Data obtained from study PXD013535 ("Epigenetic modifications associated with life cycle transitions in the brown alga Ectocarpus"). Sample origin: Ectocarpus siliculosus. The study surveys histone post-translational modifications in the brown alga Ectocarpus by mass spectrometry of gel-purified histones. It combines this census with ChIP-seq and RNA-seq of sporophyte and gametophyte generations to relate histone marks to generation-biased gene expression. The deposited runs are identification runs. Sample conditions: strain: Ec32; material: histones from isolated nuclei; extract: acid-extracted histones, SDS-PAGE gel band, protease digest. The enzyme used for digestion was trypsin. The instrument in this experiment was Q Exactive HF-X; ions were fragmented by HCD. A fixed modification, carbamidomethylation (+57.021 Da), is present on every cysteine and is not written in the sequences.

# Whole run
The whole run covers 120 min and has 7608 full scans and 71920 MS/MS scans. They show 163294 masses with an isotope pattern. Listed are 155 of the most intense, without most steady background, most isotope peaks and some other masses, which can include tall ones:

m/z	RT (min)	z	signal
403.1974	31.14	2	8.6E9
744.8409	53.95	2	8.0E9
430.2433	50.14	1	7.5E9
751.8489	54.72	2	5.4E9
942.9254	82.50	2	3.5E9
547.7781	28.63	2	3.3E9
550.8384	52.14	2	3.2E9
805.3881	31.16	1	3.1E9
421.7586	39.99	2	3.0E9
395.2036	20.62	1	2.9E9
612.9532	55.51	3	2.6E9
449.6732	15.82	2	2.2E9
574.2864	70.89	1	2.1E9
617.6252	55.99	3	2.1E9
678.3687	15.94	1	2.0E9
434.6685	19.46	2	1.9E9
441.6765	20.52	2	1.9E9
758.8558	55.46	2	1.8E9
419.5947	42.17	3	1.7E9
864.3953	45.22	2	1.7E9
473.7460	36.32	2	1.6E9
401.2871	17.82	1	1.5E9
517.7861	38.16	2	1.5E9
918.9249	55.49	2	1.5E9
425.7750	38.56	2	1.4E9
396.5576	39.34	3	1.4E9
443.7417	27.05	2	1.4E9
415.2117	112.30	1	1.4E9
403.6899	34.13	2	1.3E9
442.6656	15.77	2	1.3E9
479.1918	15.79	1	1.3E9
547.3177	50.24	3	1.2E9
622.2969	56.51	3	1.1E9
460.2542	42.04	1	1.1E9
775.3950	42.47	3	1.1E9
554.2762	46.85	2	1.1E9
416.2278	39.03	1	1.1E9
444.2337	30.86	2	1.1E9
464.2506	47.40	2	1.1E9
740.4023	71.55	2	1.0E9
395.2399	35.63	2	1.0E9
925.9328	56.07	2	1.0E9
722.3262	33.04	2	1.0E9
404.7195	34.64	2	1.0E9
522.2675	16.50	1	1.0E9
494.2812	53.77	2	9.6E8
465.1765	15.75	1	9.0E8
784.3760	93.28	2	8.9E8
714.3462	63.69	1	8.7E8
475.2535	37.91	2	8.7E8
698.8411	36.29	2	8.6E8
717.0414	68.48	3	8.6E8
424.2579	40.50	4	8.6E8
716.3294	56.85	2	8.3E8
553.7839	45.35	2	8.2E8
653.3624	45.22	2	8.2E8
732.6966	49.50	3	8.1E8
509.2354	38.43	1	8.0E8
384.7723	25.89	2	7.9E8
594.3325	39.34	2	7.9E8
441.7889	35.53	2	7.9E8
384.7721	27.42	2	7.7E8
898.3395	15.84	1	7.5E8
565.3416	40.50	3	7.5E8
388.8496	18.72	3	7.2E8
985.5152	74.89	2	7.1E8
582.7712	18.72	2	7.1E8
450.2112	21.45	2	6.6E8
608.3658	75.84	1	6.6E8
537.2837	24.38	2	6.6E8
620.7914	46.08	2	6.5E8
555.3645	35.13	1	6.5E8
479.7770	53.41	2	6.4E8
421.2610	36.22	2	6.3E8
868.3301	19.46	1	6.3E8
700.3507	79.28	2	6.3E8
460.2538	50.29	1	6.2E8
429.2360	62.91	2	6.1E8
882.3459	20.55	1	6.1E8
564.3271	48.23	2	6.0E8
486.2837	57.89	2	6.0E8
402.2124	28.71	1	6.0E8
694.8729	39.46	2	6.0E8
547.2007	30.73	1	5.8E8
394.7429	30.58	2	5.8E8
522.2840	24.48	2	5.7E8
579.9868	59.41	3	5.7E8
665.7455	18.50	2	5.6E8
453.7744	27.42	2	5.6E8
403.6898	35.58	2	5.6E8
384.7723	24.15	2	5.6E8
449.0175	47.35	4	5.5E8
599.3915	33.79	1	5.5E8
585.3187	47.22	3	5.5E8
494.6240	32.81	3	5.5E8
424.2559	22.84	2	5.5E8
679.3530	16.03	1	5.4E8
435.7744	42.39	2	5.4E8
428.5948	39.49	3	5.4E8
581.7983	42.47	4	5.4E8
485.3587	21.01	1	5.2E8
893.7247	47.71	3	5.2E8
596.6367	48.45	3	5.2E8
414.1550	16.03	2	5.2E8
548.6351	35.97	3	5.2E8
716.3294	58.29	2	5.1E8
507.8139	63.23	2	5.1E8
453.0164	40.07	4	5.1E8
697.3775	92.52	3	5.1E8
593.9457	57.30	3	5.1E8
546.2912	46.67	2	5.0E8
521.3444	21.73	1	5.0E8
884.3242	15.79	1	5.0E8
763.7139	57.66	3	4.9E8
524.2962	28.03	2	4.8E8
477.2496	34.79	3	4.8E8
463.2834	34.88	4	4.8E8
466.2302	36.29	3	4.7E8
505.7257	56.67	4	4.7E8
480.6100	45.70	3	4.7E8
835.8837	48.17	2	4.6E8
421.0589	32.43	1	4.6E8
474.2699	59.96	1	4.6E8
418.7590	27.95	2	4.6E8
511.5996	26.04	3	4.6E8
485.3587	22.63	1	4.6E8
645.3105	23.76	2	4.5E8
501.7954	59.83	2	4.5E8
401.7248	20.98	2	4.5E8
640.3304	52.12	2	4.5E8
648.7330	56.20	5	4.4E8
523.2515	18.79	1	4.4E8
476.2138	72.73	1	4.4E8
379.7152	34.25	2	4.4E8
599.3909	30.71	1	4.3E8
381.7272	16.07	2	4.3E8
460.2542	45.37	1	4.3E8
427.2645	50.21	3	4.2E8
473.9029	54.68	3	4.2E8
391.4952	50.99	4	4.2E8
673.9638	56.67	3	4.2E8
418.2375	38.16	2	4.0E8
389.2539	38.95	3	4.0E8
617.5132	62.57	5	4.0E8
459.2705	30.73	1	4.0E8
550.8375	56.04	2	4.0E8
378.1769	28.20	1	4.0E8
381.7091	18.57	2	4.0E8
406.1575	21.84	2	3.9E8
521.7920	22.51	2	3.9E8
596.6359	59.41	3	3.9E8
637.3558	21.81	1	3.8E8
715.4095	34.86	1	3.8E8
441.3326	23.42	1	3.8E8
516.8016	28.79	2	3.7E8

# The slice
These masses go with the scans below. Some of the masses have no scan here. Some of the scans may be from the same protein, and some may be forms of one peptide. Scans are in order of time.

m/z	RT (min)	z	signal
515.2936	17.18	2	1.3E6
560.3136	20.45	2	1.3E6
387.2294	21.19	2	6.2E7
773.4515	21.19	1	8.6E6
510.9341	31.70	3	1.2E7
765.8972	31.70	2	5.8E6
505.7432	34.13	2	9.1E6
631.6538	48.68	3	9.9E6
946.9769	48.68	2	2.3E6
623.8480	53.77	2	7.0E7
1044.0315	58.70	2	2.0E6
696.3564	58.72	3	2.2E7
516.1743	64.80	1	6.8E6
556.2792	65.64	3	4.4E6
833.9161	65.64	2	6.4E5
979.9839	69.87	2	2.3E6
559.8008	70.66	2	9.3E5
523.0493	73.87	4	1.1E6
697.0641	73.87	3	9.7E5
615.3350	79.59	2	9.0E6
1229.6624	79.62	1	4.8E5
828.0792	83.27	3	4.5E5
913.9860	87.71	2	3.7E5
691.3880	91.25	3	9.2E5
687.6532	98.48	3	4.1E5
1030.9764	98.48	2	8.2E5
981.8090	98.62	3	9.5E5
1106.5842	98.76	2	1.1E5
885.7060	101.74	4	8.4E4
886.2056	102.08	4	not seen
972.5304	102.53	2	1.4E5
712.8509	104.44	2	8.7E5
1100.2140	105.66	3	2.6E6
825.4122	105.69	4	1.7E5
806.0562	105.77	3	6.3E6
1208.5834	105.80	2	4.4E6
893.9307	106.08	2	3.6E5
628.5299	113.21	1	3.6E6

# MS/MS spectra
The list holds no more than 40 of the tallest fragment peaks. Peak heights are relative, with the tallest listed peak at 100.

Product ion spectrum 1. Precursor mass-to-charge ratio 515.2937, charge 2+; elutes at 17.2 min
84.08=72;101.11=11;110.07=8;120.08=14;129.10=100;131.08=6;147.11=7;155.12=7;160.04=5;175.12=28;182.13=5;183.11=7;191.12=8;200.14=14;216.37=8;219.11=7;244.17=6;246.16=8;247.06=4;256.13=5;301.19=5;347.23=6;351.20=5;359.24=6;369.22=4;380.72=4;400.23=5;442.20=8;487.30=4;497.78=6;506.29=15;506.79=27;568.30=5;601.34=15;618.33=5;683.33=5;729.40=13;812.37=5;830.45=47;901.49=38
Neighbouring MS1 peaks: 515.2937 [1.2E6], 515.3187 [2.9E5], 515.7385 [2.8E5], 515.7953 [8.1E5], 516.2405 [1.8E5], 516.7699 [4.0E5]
Possible peptides:
#1 KATQNQLAR - secure
From: ATP synthase subunit alpha, chloroplastic (atpA, D1J797)
Identified fragments:
y1 +R 175.12
y2 +A 246.16
y3 +L 359.24
y4 +Q 487.30
y5 +N 601.34
y6 +Q 729.40
y7 +T 830.45
y8 +A 901.49
b2 +KA 200.14
b3 +T 301.19
b2-18 182.13
b2-17 183.11
a1 101.11
p-18^2 506.29
p-17^2 506.79
K-17 immonium 84.08

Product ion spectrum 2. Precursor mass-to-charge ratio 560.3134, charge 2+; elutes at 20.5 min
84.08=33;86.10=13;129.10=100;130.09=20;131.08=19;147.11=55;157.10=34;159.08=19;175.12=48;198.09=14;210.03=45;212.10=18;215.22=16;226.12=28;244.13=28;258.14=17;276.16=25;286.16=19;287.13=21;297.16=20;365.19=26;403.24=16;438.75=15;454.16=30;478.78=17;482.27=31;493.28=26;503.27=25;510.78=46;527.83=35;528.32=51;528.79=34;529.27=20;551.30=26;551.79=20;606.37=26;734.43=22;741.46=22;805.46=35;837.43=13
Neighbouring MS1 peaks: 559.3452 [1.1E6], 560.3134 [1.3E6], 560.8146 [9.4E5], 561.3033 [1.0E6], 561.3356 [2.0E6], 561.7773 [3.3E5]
Possible peptides:
#1 VGSAAQIKAM(ox)K - secure
From: ATP synthase subunit alpha, chloroplastic (atpA, D1J797)
Identified fragments:
y1 +K 147.11
y3 +AM(ox) 365.19
y4 +K 493.28
y5 +I 606.37
y6 +Q 734.43
y7 +A 805.46
y7^2 403.24
y8^2 +A 438.75
y9^2 +S 482.27
y10^2 +G 510.78
b2 +VG 157.10
b3 +S 244.13
y1-17 130.09
y7-64 741.46
y10-64^2 478.78
b3-18 226.12
b4-18 297.16
a2 129.10
internal-SA-28 131.08
internal-SA 159.08
internal-GSAA 287.13
K-17 immonium 84.08
L/I immonium 86.10

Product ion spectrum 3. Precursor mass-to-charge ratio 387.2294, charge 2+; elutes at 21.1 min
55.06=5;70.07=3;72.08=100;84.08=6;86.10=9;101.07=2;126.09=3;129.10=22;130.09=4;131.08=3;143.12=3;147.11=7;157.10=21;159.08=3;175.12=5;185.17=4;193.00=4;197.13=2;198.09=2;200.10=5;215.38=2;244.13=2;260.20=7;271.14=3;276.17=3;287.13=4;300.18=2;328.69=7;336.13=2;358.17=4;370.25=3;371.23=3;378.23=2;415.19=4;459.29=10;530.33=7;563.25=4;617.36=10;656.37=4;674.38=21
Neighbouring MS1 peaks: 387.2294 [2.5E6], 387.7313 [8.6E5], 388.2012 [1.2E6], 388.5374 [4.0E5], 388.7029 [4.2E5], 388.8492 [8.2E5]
Relative to scan 2, this peptide measures about 346.17 Da lighter. Recurring here: that scan's b2, b3 and y1. Moved by the same mass: that scan's y5 to 260.20 (y2 here), y7 to 459.29 (y4 here).
Possible peptides:
#1 VGSAAQIK - secure
From: ATP synthase subunit alpha, chloroplastic (atpA, D1J797)
Identified fragments:
y1 +K 147.11
y2 +I 260.20
y4 +AQ 459.29
y5 +A 530.33
y6 +S 617.36
y7 +G 674.38
b2 +VG 157.10
b3 +S 244.13
y1-17 130.09
y3-18 370.25
y3-17 371.23
y6-18^2 300.18
y7-18 656.37
y7-18^2 328.69
a2 129.10
p-18^2 378.23
internal-SA-28 131.08
internal-SA 159.08
internal-AQ 200.10
internal-AAQ 271.14
internal-GSAA 287.13
internal-SAAQ 358.17
V immonium 72.08
K-17 immonium 84.08
L/I immonium 86.10
Q immonium 101.07

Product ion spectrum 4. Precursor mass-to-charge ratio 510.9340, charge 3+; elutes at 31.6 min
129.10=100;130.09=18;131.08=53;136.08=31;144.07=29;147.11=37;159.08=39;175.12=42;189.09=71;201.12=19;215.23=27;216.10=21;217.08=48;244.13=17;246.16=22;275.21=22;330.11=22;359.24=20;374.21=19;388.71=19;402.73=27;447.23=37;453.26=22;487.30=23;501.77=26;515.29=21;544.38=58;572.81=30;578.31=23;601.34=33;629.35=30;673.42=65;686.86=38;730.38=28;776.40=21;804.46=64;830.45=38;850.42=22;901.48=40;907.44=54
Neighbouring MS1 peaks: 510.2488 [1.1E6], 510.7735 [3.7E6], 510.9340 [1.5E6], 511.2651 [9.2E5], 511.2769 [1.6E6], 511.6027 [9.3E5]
Relative to scan 1, the neutral mass is about 501.21 Da heavier. Shared peaks include that scan's y1, y2, y3, y4, y5, y7 and y8.
Possible peptides:
#1 ASDLDKATQNQLAR - secure
From: ATP synthase subunit alpha, chloroplastic (atpA, D1J797)
Identified fragments:
y1 +R 175.12
y2 +A 246.16
y3 +L 359.24
y4 +Q 487.30
y5 +N 601.34
y7 +TQ 830.45
y8 +A 901.48
y9^2 +K 515.29
y10^2 +D 572.81
y11^2 +L 629.35
y12^2 +D 686.86
y13^2 +S 730.38
b2 +AS 159.08
a2 131.08

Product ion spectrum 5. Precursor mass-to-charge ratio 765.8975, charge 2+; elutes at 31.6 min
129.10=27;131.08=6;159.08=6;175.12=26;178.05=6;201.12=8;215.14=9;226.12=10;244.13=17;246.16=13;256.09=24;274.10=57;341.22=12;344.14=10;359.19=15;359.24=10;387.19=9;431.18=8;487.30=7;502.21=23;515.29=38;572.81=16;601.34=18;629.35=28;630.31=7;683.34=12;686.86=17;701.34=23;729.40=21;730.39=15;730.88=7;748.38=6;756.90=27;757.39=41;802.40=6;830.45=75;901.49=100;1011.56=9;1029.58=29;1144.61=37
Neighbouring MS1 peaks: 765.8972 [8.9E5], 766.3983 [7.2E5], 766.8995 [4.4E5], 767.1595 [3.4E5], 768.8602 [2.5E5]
The same neutral mass as scan 4, at another charge and at about the same time. Shared peaks include scan 4's y5, y7, y8, y9^2, y10^2, y11^2, y12^2 and y13^2.
Possible peptides:
#1 ASDLDKATQNQLAR - secure
From: ATP synthase subunit alpha, chloroplastic (atpA, D1J797)
Identified fragments:
y1 +R 175.12
y2 +A 246.16
y3 +L 359.24
y4 +Q 487.30
y5 +N 601.34
y6 +Q 729.40
y7 +T 830.45
y8 +A 901.49
y9 +K 1029.58
y9^2 515.29
y10 +D 1144.61
y10^2 572.81
y11^2 +L 629.35
y12^2 +D 686.86
y13^2 +S 730.39
b2 +AS 159.08
b3 +D 274.10
b4 +L 387.19
b5 +D 502.21
b6 +K 630.31
b7 +A 701.34
b8 +T 802.40
y9-18 1011.56
b3-18 256.09
b7-18 683.34
a2 131.08
a4 359.19
p-18^2 756.90
p-17^2 757.39
internal-DK 244.13
internal-DLD 344.14
internal-SDLD 431.18

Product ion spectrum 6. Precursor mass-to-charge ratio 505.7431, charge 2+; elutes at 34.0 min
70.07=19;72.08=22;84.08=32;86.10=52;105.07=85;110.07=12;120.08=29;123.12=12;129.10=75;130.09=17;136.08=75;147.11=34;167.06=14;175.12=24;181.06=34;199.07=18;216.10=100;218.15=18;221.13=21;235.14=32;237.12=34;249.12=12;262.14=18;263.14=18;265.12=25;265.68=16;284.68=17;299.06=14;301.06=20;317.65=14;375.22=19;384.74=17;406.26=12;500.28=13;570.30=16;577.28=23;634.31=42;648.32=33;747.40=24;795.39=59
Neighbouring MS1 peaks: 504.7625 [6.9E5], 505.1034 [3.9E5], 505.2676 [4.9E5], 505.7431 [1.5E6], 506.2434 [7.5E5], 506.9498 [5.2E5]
Possible peptides:
#1 SQFASDLDK - secure
From: ATP synthase subunit alpha, chloroplastic (atpA, D1J797)
Identified fragments:
y1 +K 147.11
y2 +D 262.14
y3 +L 375.22
y5 +SD 577.28
y6 +A 648.32
y7 +F 795.39
b2 +SQ 216.10
y1-18 129.10
y1-17 130.09
b2-17 199.07
K-17 immonium 84.08
L/I immonium 86.10
F immonium 120.08

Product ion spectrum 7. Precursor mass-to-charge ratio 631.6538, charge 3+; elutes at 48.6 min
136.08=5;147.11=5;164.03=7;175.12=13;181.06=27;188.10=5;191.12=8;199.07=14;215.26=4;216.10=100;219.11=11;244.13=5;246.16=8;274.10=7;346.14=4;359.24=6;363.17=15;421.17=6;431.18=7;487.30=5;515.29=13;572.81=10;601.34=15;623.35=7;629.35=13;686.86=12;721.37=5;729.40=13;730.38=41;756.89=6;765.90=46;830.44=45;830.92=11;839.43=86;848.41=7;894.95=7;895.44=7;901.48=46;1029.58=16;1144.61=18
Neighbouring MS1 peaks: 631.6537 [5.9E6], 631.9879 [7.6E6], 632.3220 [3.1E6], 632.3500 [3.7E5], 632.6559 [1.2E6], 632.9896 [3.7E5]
Against scan 5, the neutral mass is about 362.16 Da heavier. Recurring here: scan 5's y8, y9, y9^2, y10, y10^2, y11^2, y12^2 and y13^2.
Possible peptides:
#1 SQFASDLDKATQNQLAR - secure
From: ATP synthase subunit alpha, chloroplastic (atpA, D1J797)
Identified fragments:
y1 +R 175.12
y2 +A 246.16
y3 +L 359.24
y4 +Q 487.30
y5 +N 601.34
y6 +Q 729.40
y7 +T 830.44
y8 +A 901.48
y9 +K 1029.58
y9^2 515.29
y10 +D 1144.61
y10^2 572.81
y11^2 +L 629.35
y12^2 +D 686.86
y13^2 +S 730.38
y14^2 +A 765.90
y15^2 +F 839.43
b2 +SQ 216.10
b3 +F 363.17
y13-18^2 721.37
y14-18^2 756.89
y15-17^2 830.92
y16-17^2 894.95
b2-17 199.07
b3-17 346.14
a2 188.10
internal-FA-28 191.12
internal-FA 219.11
internal-DK 244.13
internal-ASD 274.10
internal-FASD 421.17
internal-SDLD 431.18

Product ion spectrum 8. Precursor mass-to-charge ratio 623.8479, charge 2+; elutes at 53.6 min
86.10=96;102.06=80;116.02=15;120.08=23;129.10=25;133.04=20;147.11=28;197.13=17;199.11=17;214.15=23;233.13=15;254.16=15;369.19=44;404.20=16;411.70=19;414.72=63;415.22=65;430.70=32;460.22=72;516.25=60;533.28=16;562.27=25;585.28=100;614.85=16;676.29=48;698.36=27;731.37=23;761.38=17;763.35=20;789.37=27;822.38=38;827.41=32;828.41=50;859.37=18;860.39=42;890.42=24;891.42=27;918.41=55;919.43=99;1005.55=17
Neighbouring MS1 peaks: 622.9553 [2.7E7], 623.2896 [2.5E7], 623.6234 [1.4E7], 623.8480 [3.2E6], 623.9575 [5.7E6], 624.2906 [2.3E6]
Possible peptides:
#1 QLTTEAETILK - uncertain
From: ATP synthase subunit alpha, chloroplastic (atpA, D1J797), if the peptide is right
Identified fragments:
y1 +K 147.11
y9 1005.55
y1-18 129.10
a2 214.15
p-18^2 614.85
L/I immonium 86.10
E immonium 102.06

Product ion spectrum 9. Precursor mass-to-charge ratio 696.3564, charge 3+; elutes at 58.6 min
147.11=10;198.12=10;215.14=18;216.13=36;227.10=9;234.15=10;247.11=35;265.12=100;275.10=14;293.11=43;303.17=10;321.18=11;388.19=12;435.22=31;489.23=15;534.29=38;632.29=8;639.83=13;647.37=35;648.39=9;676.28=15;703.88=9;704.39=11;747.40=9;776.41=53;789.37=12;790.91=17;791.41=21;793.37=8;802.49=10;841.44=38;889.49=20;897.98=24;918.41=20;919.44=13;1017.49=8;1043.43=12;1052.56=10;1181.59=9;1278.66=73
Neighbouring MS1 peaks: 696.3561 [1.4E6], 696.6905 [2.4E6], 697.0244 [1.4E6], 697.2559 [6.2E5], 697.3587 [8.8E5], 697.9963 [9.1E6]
Possible peptides:
#1 EYLTSSKPEYLEIVNSSK - secure
From: ATP synthase subunit alpha, chloroplastic (atpA, D1J797)
Identified fragments:
y1 +K 147.11
y2 +S 234.15
y3 +S 321.18
y4 +N 435.22
y5 +V 534.29
y6 +I 647.37
y7 +E 776.41
y8 +L 889.49
y9 +Y 1052.56
y11 +PE 1278.66
y11^2 639.83
y12^2 +K 703.88
y13^2 +S 747.40
y14^2 +S 790.91
y15^2 +T 841.44
y16^2 +L 897.98
b2 +EY 293.11
y2-18 216.13
y3-18 303.17
b2-18 275.10
b3-18 388.19
b4-18 489.23
b9-18 1017.49
a2 265.12
internal-LT 215.14
internal-PE 227.10
internal-PEYLE 632.29
y12^2 isotope 704.39
y14^2 isotope 791.41

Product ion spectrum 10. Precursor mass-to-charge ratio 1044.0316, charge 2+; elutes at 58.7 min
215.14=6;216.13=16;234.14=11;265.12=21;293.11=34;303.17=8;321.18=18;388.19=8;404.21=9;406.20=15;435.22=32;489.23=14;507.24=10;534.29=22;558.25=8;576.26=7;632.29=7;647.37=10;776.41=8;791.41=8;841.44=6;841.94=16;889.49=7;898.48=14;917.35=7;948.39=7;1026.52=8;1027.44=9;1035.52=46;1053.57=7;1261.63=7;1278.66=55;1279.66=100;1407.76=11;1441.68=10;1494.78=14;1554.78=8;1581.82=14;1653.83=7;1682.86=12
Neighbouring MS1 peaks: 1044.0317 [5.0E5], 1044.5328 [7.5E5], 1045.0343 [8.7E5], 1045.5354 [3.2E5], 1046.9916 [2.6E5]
Same neutral mass as scan 9, in a different charge state and at about the same time. Shared peaks include scan 9's y3, y4, y5, y6, y7, y8, y11 and y15^2.
Possible peptides:
#1 EYLTSSKPEYLEIVNSSK - secure
From: ATP synthase subunit alpha, chloroplastic (atpA, D1J797)
Identified fragments:
y2 +SK 234.14
y3 +S 321.18
y4 +N 435.22
y5 +V 534.29
y6 +I 647.37
y7 +E 776.41
y8 +L 889.49
y11 +PEY 1278.66
y15^2 841.44
b2 +EY 293.11
b3 +L 406.20
b4 +T 507.24
y2-18 216.13
y3-18 303.17
y11-17 1261.63
b3-18 388.19
b4-18 489.23
b5-18 576.26
a2 265.12
p-17^2 1035.52
internal-LT 215.14
internal-TSSK 404.21
internal-PEYLE 632.29

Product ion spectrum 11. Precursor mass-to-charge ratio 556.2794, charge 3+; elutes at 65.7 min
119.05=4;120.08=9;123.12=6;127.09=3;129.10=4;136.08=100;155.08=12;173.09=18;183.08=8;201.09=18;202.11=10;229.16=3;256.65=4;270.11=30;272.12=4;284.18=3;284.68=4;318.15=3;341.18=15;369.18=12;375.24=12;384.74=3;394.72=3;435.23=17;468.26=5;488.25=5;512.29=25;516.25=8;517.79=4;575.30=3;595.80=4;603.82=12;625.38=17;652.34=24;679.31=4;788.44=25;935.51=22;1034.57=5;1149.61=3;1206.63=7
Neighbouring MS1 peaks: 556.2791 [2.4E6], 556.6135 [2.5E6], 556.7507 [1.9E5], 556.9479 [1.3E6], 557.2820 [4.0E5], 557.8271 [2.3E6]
Possible peptides:
#1 EAYPGDVFYLHSRL - secure
From: ATP synthase subunit alpha, chloroplastic (atpA, D1J797)
Identified fragments:
y3 +SRL 375.24
y4 +H 512.29
y4^2 256.65
y5 +L 625.38
y6 +Y 788.44
y6^2 394.72
y7 +F 935.51
y7^2 468.26
y8 +V 1034.57
y8^2 517.79
y9 +D 1149.61
y9^2 575.30
y10 +G 1206.63
y10^2 603.82
y11^2 +P 652.34
y11^3 435.23
b2 +EA 201.09
b2-18 183.08
a2 173.09
internal-PG-28 127.09
internal-PG 155.08
internal-PGD 270.11
internal-GDV 272.12
internal-YPG 318.15
internal-PGDV 369.18
internal-PGDVF 516.25
internal-PGDVFY 679.31
F immonium 120.08
Y immonium 136.08

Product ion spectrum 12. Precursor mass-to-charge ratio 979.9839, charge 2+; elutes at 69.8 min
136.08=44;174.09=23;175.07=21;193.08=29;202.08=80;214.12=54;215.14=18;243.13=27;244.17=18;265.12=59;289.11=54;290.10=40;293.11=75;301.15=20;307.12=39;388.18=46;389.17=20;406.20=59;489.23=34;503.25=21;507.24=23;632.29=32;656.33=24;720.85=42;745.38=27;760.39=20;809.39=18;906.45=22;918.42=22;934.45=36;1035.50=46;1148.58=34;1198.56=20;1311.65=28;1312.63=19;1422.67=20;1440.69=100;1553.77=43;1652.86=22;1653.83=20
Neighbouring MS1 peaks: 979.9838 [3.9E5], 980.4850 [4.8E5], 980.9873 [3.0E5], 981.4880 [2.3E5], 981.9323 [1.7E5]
Relative to scan 9, the neutral mass is about 128.09 Da lighter. Shared peaks include scan 9's b2. Moved by the same mass: scan 9's y3 to 193.08 (y2 here), y4 to 307.12 (y3 here).
Possible peptides:
#1 EYLTSSKPEYLEIVNSS - secure
From: ATP synthase subunit alpha, chloroplastic (atpA, D1J797)
Identified fragments:
y2 +SS 193.08
y3 +N 307.12
b2 +EY 293.11
b3 +L 406.20
b4 +T 507.24
b7 +SSK 809.39
b8 +P 906.45
b9 +E 1035.50
b10 +Y 1198.56
b11 +L 1311.65
b11^2 656.33
b12 +E 1440.69
b12^2 720.85
b13 +I 1553.77
b14 +V 1652.86
y2-18 175.07
y3-18 289.11
y3-17 290.10
y4-17 389.17
b3-18 388.18
b4-18 489.23
b12-18 1422.67
a2 265.12
internal-NS-28 174.09
internal-NS 202.08
internal-VN 214.12
internal-LT 215.14
internal-LE 243.13
internal-VNS 301.15
internal-PEYL 503.25
internal-PEYLE 632.29
internal-PEYLEI 745.38
Y immonium 136.08

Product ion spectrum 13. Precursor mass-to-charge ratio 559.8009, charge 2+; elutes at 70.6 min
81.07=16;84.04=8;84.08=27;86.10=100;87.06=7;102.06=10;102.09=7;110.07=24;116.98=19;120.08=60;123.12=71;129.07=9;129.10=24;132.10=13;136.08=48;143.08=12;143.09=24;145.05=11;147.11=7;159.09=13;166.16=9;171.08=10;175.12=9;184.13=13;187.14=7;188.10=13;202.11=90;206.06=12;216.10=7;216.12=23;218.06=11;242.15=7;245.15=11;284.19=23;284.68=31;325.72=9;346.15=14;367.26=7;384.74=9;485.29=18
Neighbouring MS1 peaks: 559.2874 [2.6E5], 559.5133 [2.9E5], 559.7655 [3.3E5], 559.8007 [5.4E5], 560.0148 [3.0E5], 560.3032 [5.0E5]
Possible peptides: unidentified

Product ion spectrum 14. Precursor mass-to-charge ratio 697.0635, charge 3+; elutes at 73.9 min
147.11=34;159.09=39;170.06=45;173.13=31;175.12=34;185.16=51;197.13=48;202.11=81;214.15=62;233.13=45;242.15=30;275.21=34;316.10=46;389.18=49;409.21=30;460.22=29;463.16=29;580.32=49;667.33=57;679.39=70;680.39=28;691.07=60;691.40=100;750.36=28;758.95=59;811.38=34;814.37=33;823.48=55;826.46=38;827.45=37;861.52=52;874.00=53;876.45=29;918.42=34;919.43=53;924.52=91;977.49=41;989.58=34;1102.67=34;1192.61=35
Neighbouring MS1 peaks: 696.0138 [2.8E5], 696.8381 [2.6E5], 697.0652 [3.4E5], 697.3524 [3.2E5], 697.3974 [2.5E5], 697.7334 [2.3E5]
Possible peptides:
#1 QLTTEAETILKTAISDVKK - probable
From: ATP synthase subunit alpha, chloroplastic (atpA, D1J797)
Identified fragments:
y1 +K 147.11
y2 +K 275.21
y14^2 758.95
y15^2 +E 823.48
y16^2 +T 874.00
y17^2 +T 924.52
b2 +QL 242.15
a2 214.15

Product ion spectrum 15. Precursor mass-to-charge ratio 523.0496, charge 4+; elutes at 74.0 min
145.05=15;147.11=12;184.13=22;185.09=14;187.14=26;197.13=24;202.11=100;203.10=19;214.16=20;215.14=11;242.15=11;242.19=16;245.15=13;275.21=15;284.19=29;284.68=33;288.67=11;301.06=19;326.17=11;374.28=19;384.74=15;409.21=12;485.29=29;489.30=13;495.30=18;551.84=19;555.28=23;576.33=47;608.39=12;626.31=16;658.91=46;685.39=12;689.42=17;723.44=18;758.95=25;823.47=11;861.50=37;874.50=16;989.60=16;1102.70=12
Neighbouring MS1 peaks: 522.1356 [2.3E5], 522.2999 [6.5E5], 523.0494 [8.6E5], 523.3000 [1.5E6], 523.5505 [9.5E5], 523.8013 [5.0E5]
The same neutral mass as scan 14, in a different charge state and at about the same time. The peaks in common include scan 14's b2, y1, y2, y14^2 and y15^2.
Possible peptides:
#1 QLTTEAETILKTAISDVKK - secure
From: ATP synthase subunit alpha, chloroplastic (atpA, D1J797)
Identified fragments:
y1 +K 147.11
y2 +K 275.21
y3 +V 374.28
y4 +D 489.30
y5 +S 576.33
y5^2 288.67
y6 +I 689.42
y8 +TA 861.50
y9 +K 989.60
y9^2 495.30
y10 +L 1102.70
y10^2 551.84
y11^2 +I 608.39
y12^2 +T 658.91
y13^2 +E 723.44
y14^2 +A 758.95
y15^2 +E 823.47
b2 +QL 242.15
b3-17 326.17
b5-18 555.28
b6-18 626.31
a2 214.16
internal-TT-18 185.09
internal-LT-28 187.14
internal-LT-18 197.13
internal-TT 203.10
internal-LT 215.14
internal-LK 242.19

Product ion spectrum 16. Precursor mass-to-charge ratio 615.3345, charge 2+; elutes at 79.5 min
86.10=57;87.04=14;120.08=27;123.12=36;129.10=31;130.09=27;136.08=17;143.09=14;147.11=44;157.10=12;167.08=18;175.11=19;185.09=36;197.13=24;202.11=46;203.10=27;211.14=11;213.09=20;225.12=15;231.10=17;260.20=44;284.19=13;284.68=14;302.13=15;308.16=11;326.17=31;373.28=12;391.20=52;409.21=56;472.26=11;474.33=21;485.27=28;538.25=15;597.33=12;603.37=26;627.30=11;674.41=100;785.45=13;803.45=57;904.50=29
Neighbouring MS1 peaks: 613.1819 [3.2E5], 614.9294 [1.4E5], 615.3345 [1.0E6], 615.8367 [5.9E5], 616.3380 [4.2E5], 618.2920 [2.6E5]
Possible peptides:
#1 (pyro)-QLTTEAETILK - secure
From: ATP synthase subunit alpha, chloroplastic (atpA, D1J797)
Identified fragments:
y1 +K 147.11
y2 +L 260.20
y3 +I 373.28
y4 +T 474.33
y5 +E 603.37
y6 +A 674.41
y7 +E 803.45
y8 +T 904.50
b2 +(pyro)-QL 225.12
b3 +T 326.17
b6 +TEA 627.30
y1-18 129.10
y1-17 130.09
y7-18 785.45
b3-18 308.16
b4-18 409.21
b5-18 538.25
a2 197.13
internal-TT-28 175.11
internal-TT-18 185.09
internal-TT 203.10
internal-TE-18 213.09
internal-TE 231.10
internal-TEA 302.13
L/I immonium 86.10

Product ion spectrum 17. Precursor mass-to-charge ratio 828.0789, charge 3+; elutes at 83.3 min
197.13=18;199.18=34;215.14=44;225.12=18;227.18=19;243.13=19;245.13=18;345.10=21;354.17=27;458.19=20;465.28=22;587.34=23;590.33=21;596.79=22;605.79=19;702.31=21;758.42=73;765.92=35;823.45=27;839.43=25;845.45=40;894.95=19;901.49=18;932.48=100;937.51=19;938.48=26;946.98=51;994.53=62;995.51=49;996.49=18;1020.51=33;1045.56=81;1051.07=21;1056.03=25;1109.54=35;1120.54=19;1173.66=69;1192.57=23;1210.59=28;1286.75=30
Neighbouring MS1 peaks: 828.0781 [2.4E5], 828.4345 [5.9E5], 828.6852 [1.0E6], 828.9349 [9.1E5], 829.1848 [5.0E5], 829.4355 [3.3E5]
Possible peptides:
#1 ELEAFSQFASDLDKATQNQLAR - probable
From: ATP synthase subunit alpha, chloroplastic (atpA, D1J797)
Identified fragments:
y8 901.49
y15^2 839.43
y17^2 +SQ 946.98
y18^2 +F 1020.51
y19^2 +A 1056.03
y20^2 +E 1120.54
b2 +EL 243.13
y16-17^2 894.95
b2-18 225.12
b3-18 354.17
a2 215.14

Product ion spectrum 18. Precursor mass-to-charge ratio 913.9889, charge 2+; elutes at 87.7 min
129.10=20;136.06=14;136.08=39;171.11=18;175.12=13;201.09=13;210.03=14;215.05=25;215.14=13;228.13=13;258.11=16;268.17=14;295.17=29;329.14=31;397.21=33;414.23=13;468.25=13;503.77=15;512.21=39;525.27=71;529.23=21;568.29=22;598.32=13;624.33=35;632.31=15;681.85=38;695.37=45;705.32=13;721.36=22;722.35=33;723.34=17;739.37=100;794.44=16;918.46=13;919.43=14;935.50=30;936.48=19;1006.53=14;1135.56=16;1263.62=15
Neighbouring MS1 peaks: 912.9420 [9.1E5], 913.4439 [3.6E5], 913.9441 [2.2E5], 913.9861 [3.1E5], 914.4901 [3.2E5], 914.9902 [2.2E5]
Possible peptides:
#1 QAQNSPIPVAEQVAVIY - probable
From: ATP synthase subunit alpha, chloroplastic (atpA, D1J797)
Identified fragments:
y2 +IY 295.17
b5 529.23
b7 +PI 739.37
b9 +PV 935.50
b10 +A 1006.53
b11 +E 1135.56
b12 +Q 1263.62
b5-17 512.21
b7-18 721.36
b7-17 722.35
b9-17 918.46
internal-PVA 268.17
internal-AEQ 329.14
internal-PVAE 397.21
internal-PVAEQ 525.27
internal-PVAEQV 624.33
Y immonium 136.08

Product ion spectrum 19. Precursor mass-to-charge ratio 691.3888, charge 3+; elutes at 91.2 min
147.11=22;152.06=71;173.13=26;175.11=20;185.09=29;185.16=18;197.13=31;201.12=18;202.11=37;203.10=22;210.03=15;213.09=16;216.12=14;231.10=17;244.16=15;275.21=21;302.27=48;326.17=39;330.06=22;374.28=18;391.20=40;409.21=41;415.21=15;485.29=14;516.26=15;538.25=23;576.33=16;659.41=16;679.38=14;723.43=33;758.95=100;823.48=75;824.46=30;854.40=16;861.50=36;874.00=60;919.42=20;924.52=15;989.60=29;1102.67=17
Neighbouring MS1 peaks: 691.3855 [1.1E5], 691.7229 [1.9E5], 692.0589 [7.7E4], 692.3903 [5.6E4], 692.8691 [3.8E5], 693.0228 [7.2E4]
Against scan 14, this peptide measures about 17.02 Da lighter. The peaks in common include scan 14's y1, y2, y14^2, y15^2, y16^2 and y17^2.
Possible peptides:
#1 (pyro)-QLTTEAETILKTAISDVKK - secure
From: ATP synthase subunit alpha, chloroplastic (atpA, D1J797)
Identified fragments:
y1 +K 147.11
y2 +K 275.21
y3 +V 374.28
y5 +SD 576.33
y8 +TAI 861.50
y9 +K 989.60
y10 +L 1102.67
y13^2 +ETI 723.43
y14^2 +A 758.95
y15^2 +E 823.48
y16^2 +T 874.00
y17^2 +T 924.52
b3 +(pyro)-QLT 326.17
b4-18 409.21
b5-18 538.25
a2 197.13
internal-IS-28 173.13
internal-TT-28 175.11
internal-TT-18 185.09
internal-IS 201.12
internal-TT 203.10
internal-TE-18 213.09
internal-TE 231.10
internal-AETI 415.21

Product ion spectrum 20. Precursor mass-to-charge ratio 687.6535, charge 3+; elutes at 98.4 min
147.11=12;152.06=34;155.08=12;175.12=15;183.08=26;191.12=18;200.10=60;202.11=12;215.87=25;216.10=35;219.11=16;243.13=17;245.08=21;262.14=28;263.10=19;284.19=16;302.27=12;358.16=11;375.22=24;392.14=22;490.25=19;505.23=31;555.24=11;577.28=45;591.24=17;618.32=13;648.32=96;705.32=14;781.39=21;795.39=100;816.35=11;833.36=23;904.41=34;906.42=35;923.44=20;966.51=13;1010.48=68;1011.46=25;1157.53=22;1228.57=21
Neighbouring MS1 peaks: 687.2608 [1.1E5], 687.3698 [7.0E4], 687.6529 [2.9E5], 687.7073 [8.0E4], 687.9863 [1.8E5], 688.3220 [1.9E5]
Compared with scan 6, this peptide measures about 1050.47 Da heavier. Recurring here: that scan's y1, y2, y3, y5, y6 and y7.
Possible peptides:
#1 AQFDELEAFSQFASDLDK - secure
From: ATP synthase subunit alpha, chloroplastic (atpA, D1J797)
Identified fragments:
y1 +K 147.11
y2 +D 262.14
y3 +L 375.22
y4 +D 490.25
y5 +S 577.28
y6 +A 648.32
y7 +F 795.39
y8 +Q 923.44
y9 +S 1010.48
y11 +AF 1228.57
b2 +AQ 200.10
b5 +FDE 591.24
b7 +LE 833.36
b8 +A 904.41
y8-17 906.42
b2-17 183.08
b7-17 816.35
internal-AF-28 191.12
internal-SQ 216.10
internal-AF 219.11
internal-EL 243.13
internal-DE 245.08
internal-FD 263.10
internal-DEL 358.16
internal-FDE 392.14

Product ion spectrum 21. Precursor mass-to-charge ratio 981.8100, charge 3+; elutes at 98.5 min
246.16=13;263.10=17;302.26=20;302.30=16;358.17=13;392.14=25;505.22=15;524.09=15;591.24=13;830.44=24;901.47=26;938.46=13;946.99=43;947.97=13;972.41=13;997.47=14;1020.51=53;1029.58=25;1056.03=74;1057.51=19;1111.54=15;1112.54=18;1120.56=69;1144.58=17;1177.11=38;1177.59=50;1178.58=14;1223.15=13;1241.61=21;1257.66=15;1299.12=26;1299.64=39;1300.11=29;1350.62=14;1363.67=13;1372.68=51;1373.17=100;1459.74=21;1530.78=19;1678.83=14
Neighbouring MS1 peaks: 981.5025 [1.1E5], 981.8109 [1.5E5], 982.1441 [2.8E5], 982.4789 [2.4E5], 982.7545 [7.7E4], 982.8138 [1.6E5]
Relative to scan 17, the neutral mass is about 461.19 Da heavier. Recurring here: scan 17's y8, y17^2, y18^2, y19^2 and y20^2.
Possible peptides:
#1 AQFDELEAFSQFASDLDKATQNQLAR - secure
From: ATP synthase subunit alpha, chloroplastic (atpA, D1J797)
Identified fragments:
y2 +AR 246.16
y7 830.44
y8 +A 901.47
y9 +K 1029.58
y13 1459.74
y14 +A 1530.78
y17^2 +SQF 946.99
y18^2 +F 1020.51
y19^2 +A 1056.03
y20^2 +E 1120.56
y21^2 +L 1177.11
y22^2 +E 1241.61
y23^2 +D 1299.12
y24^2 +F 1372.68
b5 591.24
b19^2 1057.51
y17-17^2 938.46
y20-18^2 1111.54
y24-18^2 1363.67
internal-FD 263.10
internal-FDE 392.14

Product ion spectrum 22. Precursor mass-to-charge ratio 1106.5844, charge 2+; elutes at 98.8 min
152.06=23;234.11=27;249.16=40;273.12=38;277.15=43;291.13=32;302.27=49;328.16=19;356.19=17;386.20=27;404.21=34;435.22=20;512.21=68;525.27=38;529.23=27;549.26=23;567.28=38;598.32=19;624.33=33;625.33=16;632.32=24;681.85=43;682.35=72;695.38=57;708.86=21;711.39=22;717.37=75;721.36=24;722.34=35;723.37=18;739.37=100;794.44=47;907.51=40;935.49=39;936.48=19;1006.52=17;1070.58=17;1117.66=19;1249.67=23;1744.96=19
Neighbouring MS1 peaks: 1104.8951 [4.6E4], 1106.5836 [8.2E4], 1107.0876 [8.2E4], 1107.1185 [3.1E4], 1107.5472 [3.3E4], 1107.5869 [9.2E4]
Against scan 18, the neutral mass is about 385.19 Da heavier. The peaks in common include scan 18's b5, b7, b9 and b10.
Possible peptides:
#1 QAQNSPIPVAEQVAVIYIGTN - probable
From: ATP synthase subunit alpha, chloroplastic (atpA, D1J797)
Identified fragments:
y2 +TN 234.11
y3 +G 291.13
y4 +I 404.21
y5 +Y 567.28
b3 +QAQ 328.16
b5 +NS 529.23
b7 +PI 739.37
b9 +PV 935.49
b10 +A 1006.52
y3-18 273.12
y4-18 386.20
y5-18 549.26
b5-17 512.21
b7-18 721.36
b7-17 722.34
internal-IY-28 249.16
internal-IY 277.15
internal-YIGT 435.22
internal-PVAEQ 525.27
internal-PVAEQV 624.33

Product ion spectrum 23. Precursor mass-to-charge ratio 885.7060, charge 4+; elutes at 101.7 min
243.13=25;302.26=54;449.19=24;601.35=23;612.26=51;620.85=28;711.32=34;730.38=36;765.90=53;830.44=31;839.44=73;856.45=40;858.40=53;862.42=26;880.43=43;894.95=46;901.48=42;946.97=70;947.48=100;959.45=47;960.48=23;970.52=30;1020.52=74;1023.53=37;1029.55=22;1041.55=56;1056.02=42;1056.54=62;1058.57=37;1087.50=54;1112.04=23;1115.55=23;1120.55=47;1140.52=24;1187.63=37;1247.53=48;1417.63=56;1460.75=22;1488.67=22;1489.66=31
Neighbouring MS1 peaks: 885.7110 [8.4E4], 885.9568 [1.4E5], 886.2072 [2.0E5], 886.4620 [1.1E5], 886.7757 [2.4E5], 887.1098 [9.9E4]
Against scan 21, the neutral mass is about 596.39 Da heavier. The peaks in common include that scan's y7, y8, y17^2, y18^2, y19^2 and y20^2. Moved by the same mass: that scan's b5 to 1187.63 (b10 here).
Possible peptides:
#1 LKLELAQFDELEAFSQFASDLDKATQNQLAR - probable
From: ATP synthase subunit alpha, chloroplastic (atpA, D1J797)
Identified fragments:
y5 601.35
y7 +TQ 830.44
y8 +A 901.48
y13^2 730.38
y14^2 +A 765.90
y15^2 +F 839.44
y17^2 +SQ 946.97
y18^2 +F 1020.52
y19^2 +A 1056.02
y20^2 +E 1120.55
b10 1187.63
y11-17^2 620.85
y16-17^2 894.95
y20-17^2 1112.04
b9-17 1041.55
internal-LE 243.13
y17^2 isotope 947.48

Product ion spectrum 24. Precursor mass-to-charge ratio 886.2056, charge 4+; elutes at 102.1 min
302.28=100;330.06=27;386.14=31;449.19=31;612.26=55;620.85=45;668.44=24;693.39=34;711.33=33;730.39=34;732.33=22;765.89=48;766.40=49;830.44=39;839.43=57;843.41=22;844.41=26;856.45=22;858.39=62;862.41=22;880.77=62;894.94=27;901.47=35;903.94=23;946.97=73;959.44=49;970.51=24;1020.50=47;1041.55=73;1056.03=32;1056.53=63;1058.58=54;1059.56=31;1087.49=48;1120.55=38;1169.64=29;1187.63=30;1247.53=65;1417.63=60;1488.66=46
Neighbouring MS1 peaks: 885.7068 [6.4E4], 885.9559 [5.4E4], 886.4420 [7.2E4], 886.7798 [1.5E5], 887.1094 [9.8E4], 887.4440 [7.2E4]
Possible peptides:
#1 LKLELAQFDELEAFSQFASDLDKATQNQLAR selected as M+2 - probable
From: ATP synthase subunit alpha, chloroplastic (atpA, D1J797)
Identified fragments:
y7 830.44
y8 +A 901.47
y13^2 730.39
y14^2 +A 765.89
y15^2 +F 839.43
y17^2 +SQ 946.97
y18^2 +F 1020.50
y19^2 +A 1056.03
y20^2 +E 1120.55
b6 668.44
b9 +QFD 1058.58
b10 +E 1187.63
y11-17^2 620.85
y16-17^2 894.94
b9-17 1041.55
b10-18 1169.64
y14^2 isotope 766.40
y19^2 isotope 1056.53

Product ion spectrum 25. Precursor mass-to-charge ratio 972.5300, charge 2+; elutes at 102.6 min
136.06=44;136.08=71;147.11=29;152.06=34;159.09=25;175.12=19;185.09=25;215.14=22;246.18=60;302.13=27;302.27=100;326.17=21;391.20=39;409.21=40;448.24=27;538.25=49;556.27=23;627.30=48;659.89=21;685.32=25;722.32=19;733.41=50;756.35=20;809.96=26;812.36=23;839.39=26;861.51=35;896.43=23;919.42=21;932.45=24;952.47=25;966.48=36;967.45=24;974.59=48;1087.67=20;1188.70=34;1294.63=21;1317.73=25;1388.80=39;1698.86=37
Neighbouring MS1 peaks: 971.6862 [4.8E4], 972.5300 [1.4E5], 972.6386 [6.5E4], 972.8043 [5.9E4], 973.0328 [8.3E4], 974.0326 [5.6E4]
Compared with scan 19, the neutral mass is about 128.10 Da lighter. Recurring here: that scan's b3 and y1. Shifted by that mass: scan 19's y3 to 246.18 (y2 here), y5 to 448.24 (y4 here), y8 to 733.41 (y7 here), y9 to 861.51 (y8 here), y10 to 974.59 (y9 here).
Possible peptides:
#1 (pyro)-QLTTEAETILKTAISDVK - secure
From: ATP synthase subunit alpha, chloroplastic (atpA, D1J797)
Identified fragments:
y1 +K 147.11
y2 +V 246.18
y4 +SD 448.24
y7 +TAI 733.41
y8 +K 861.51
y9 +L 974.59
y10 +I 1087.67
y11 +T 1188.70
y13 +AE 1388.80
y15^2 +TE 809.96
b3 +(pyro)-QLT 326.17
b5 +TE 556.27
b6 +A 627.30
b7 +E 756.35
b16 1698.86
b4-18 409.21
b5-18 538.25
b8-18 839.39
b9-18 952.47
internal-LT 215.14
internal-TEA 302.13

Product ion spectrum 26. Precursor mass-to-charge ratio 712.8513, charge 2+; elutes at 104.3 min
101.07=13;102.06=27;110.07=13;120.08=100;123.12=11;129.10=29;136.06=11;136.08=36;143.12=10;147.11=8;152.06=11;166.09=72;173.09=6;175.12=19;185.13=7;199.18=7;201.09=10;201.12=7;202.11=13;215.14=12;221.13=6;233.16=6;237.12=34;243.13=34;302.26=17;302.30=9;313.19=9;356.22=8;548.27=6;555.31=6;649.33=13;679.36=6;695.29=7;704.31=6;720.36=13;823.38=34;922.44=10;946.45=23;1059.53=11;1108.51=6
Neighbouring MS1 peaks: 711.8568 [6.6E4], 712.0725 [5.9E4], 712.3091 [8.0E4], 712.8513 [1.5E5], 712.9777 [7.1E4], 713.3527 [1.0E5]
Possible peptides:
#1 LELAQFDELEAF - secure
From: ATP synthase subunit alpha, chloroplastic (atpA, D1J797)
Identified fragments:
y1 +F 166.09
y2 +A 237.12
b2 +LE 243.13
b3 +L 356.22
b5 +AQ 555.31
b8 +FDE 946.45
b9 +L 1059.53
a2 215.14
internal-EA-28 173.09
internal-LA 185.13
internal-EA 201.09
internal-LAQ 313.19
Q immonium 101.07
E immonium 102.06
F immonium 120.08

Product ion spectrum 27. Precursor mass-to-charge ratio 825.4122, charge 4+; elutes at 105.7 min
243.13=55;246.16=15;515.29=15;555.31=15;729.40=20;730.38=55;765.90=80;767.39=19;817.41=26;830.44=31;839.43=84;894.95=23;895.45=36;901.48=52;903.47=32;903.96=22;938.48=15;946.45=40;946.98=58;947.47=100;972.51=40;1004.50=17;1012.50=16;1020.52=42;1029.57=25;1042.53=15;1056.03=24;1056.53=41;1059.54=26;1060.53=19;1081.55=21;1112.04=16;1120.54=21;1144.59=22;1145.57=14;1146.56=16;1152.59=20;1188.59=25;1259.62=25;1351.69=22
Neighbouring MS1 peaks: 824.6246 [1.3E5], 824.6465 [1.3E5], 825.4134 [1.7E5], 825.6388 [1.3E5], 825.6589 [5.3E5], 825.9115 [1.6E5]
Against scan 23, this peptide measures about 241.18 Da lighter. Shared peaks include scan 23's y8, y13^2, y14^2, y15^2, y17^2, y18^2, y19^2 and y20^2. Shifted by that mass: scan 23's b10 to 946.45 (b8 here).
Possible peptides:
#1 LELAQFDELEAFSQFASDLDKATQNQLAR - secure
From: ATP synthase subunit alpha, chloroplastic (atpA, D1J797)
Identified fragments:
y2 +AR 246.16
y6 729.40
y7 +T 830.44
y8 +A 901.48
y9 +K 1029.57
y9^2 515.29
y10 +D 1144.59
y13^2 +SDL 730.38
y14^2 +A 765.90
y15^2 +F 839.43
y16^2 +Q 903.47
y17^2 +S 946.98
y18^2 +F 1020.52
y19^2 +A 1056.03
y20^2 +E 1120.54
b2 +LE 243.13
b5 +LAQ 555.31
b7 +FD 817.41
b8 +E 946.45
b9 +L 1059.54
b10 +E 1188.59
b11 +A 1259.62
y16-17^2 894.95
y17-17^2 938.48
y20-17^2 1112.04
b9-17 1042.53
y16-17^2 isotope 895.45
y17^2 isotope 947.47
y19^2 isotope 1056.53

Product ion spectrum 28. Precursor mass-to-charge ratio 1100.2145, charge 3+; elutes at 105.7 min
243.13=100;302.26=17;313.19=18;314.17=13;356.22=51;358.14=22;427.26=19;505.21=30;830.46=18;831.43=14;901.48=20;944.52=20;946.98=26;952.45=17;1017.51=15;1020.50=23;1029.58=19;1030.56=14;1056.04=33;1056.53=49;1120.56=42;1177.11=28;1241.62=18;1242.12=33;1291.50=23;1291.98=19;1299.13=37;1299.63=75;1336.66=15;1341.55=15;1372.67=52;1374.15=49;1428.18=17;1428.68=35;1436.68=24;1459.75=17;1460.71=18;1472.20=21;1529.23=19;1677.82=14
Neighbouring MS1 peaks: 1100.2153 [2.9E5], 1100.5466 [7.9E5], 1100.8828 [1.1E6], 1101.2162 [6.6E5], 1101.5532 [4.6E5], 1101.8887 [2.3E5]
Same neutral mass as scan 27, in a different charge state and at about the same time. Shared peaks include scan 27's b2, y7, y8, y9, y17^2, y18^2, y19^2 and y20^2.
Possible peptides:
#1 LELAQFDELEAFSQFASDLDKATQNQLAR - secure
From: ATP synthase subunit alpha, chloroplastic (atpA, D1J797)
Identified fragments:
y7 830.46
y8 +A 901.48
y9 +K 1029.58
y13 1459.75
y15 +FA 1677.82
y17^2 +SQ 946.98
y18^2 +F 1020.50
y19^2 +A 1056.04
y20^2 +E 1120.56
y21^2 +L 1177.11
y22^2 +E 1241.62
y23^2 +D 1299.13
y24^2 +F 1372.67
y25^2 +Q 1436.68
y26^2 +A 1472.20
b2 +LE 243.13
b3 +L 356.22
b4 +A 427.26
y25-17^2 1428.18
internal-LAQ 313.19
internal-ELA 314.17
y19^2 isotope 1056.53
y22^2 isotope 1242.12
y23^2 isotope 1299.63
y25-17^2 isotope 1428.68

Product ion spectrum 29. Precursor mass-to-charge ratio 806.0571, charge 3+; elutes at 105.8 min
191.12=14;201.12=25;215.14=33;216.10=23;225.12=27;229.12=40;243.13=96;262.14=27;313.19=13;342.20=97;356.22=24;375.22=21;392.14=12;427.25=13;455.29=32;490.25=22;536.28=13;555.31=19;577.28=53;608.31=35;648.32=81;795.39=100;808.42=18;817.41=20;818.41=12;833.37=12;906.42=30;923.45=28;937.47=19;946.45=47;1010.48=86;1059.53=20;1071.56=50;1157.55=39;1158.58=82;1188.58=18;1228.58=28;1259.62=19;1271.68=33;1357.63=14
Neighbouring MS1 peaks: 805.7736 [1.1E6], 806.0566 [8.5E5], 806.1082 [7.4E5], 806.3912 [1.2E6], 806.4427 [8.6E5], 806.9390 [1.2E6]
Relative to scan 20, this peptide measures about 355.21 Da heavier. Recurring here: that scan's y3, y4, y5, y6, y7, y8, y9 and y11. Moved by the same mass: scan 20's b2 to 555.31 (b5 here), b5 to 946.45 (b8 here), b7 to 1188.58 (b10 here), b8 to 1259.62 (b11 here).
Possible peptides:
#1 LELAQFDELEAFSQFASDLDK - secure
From: ATP synthase subunit alpha, chloroplastic (atpA, D1J797)
Identified fragments:
y2 +DK 262.14
y3 +L 375.22
y4 +D 490.25
y5 +S 577.28
y6 +A 648.32
y7 +F 795.39
y8 +Q 923.45
y9 +S 1010.48
y10 +F 1157.55
y11 +A 1228.58
y12 +E 1357.63
b2 +LE 243.13
b3 +L 356.22
b4 +A 427.25
b5 +Q 555.31
b7 +FD 817.41
b8 +E 946.45
b9 +L 1059.53
b10 +E 1188.58
b11 +A 1259.62
y8-17 906.42
b2-18 225.12
a2 215.14
internal-DL-28 201.12
internal-SQ 216.10
internal-DL 229.12
internal-LAQ 313.19
internal-FDE 392.14

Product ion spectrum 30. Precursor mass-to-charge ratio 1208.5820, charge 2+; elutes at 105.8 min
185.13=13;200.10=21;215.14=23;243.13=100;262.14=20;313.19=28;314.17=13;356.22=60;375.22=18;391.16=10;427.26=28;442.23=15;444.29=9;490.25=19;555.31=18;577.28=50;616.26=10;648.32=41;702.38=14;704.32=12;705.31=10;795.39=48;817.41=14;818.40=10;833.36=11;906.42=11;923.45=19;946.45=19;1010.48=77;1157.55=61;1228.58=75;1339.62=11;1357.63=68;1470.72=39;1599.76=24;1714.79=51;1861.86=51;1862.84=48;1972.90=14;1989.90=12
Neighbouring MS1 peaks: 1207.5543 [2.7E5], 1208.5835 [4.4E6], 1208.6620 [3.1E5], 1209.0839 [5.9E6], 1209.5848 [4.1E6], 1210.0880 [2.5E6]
Same neutral mass as scan 29, in a different charge state and at about the same time. Recurring here: scan 29's y5, y6, y7, y8, y9, y10, y11 and y12.
Possible peptides:
#1 LELAQFDELEAFSQFASDLDK - secure
From: ATP synthase subunit alpha, chloroplastic (atpA, D1J797)
Identified fragments:
y2 +DK 262.14
y3 +L 375.22
y4 +D 490.25
y5 +S 577.28
y6 +A 648.32
y7 +F 795.39
y8 +Q 923.45
y9 +S 1010.48
y10 +F 1157.55
y11 +A 1228.58
y12 +E 1357.63
y13 +L 1470.72
y14 +E 1599.76
y15 +D 1714.79
y16 +F 1861.86
y17 +Q 1989.90
b2 +LE 243.13
b3 +L 356.22
b4 +A 427.26
b5 +Q 555.31
b6 +F 702.38
b7 +D 817.41
b8 +E 946.45
y8-17 906.42
y12-18 1339.62
y17-17 1972.90
a2 215.14
internal-LA 185.13
internal-AQ 200.10
internal-LAQ 313.19
internal-QFD 391.16
internal-ELAQ 442.23

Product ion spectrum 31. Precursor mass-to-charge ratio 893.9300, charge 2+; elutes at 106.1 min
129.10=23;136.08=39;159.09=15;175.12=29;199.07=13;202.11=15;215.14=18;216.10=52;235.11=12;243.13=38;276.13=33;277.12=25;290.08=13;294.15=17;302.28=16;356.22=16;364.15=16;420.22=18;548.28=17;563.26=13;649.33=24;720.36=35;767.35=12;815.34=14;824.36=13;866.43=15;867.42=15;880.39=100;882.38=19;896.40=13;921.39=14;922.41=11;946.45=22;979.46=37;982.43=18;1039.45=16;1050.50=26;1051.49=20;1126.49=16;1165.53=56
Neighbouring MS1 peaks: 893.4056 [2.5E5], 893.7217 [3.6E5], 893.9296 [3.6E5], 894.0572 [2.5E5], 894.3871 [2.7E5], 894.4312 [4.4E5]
Relative to scan 26, this peptide measures about 362.16 Da heavier. The peaks in common include that scan's b2, b3 and b8.
Possible peptides:
#1 LELAQFDELEAFSQF - probable
From: ATP synthase subunit alpha, chloroplastic (atpA, D1J797)
Identified fragments:
y2 +QF 294.15
b2 +LE 243.13
b3 +L 356.22
b8 946.45
y2-18 276.13
y2-17 277.12
y3-17 364.15
a2 215.14

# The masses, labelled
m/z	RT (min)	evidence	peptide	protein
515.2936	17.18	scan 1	KATQNQLAR	atpA
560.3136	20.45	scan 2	VGSAAQIKAM(ox)K	atpA
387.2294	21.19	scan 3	VGSAAQIK	atpA
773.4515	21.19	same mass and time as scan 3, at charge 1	VGSAAQIK	atpA
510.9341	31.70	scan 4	ASDLDKATQNQLAR	atpA
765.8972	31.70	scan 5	ASDLDKATQNQLAR	atpA
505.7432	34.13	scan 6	SQFASDLDK	atpA
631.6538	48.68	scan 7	SQFASDLDKATQNQLAR	atpA
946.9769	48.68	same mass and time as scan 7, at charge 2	SQFASDLDKATQNQLAR	atpA
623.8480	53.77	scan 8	QLTTEAETILK (uncertain)	atpA, if the peptide is right
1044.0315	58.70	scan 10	EYLTSSKPEYLEIVNSSK	atpA
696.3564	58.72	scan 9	EYLTSSKPEYLEIVNSSK	atpA
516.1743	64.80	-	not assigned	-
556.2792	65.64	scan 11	EAYPGDVFYLHSRL	atpA
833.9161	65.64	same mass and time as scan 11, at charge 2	EAYPGDVFYLHSRL	atpA
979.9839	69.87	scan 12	EYLTSSKPEYLEIVNSS	atpA
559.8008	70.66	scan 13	not assigned	-
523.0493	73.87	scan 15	QLTTEAETILKTAISDVKK	atpA
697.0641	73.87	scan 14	QLTTEAETILKTAISDVKK	atpA
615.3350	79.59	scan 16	(pyro)-QLTTEAETILK	atpA
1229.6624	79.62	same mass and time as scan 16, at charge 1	(pyro)-QLTTEAETILK	atpA
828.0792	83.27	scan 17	ELEAFSQFASDLDKATQNQLAR	atpA
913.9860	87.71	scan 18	QAQNSPIPVAEQVAVIY	atpA
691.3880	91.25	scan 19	(pyro)-QLTTEAETILKTAISDVKK	atpA
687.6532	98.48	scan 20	AQFDELEAFSQFASDLDK	atpA
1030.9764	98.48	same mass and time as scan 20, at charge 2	AQFDELEAFSQFASDLDK	atpA
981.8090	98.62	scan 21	AQFDELEAFSQFASDLDKATQNQLAR	atpA
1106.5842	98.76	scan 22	QAQNSPIPVAEQVAVIYIGTN	atpA
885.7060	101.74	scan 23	LKLELAQFDELEAFSQFASDLDKATQNQLAR	atpA
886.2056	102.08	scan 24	LKLELAQFDELEAFSQFASDLDKATQNQLAR selected as M+2	atpA
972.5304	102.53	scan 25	(pyro)-QLTTEAETILKTAISDVK	atpA
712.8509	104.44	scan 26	LELAQFDELEAF	atpA
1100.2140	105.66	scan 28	LELAQFDELEAFSQFASDLDKATQNQLAR	atpA
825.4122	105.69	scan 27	LELAQFDELEAFSQFASDLDKATQNQLAR	atpA
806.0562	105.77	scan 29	LELAQFDELEAFSQFASDLDK	atpA
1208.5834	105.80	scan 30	LELAQFDELEAFSQFASDLDK	atpA
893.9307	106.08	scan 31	LELAQFDELEAFSQF	atpA
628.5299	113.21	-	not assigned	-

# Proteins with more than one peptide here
- Scans 1, 2, 3, 4, 5, 6, 7, 9, 10, 11, 12, 14, 15, 16, 17, 18, 19, 20, 21, 22, 23, 24, 25, 26, 27, 28, 29, 30 and 31: 22 peptides of ATP synthase subunit alpha, chloroplastic (atpA, D1J797). These scans cover residues 283-296, 365-375, 381-411, 421-441 and 461-497 of its 501 residues. Scan 8 may belong here too.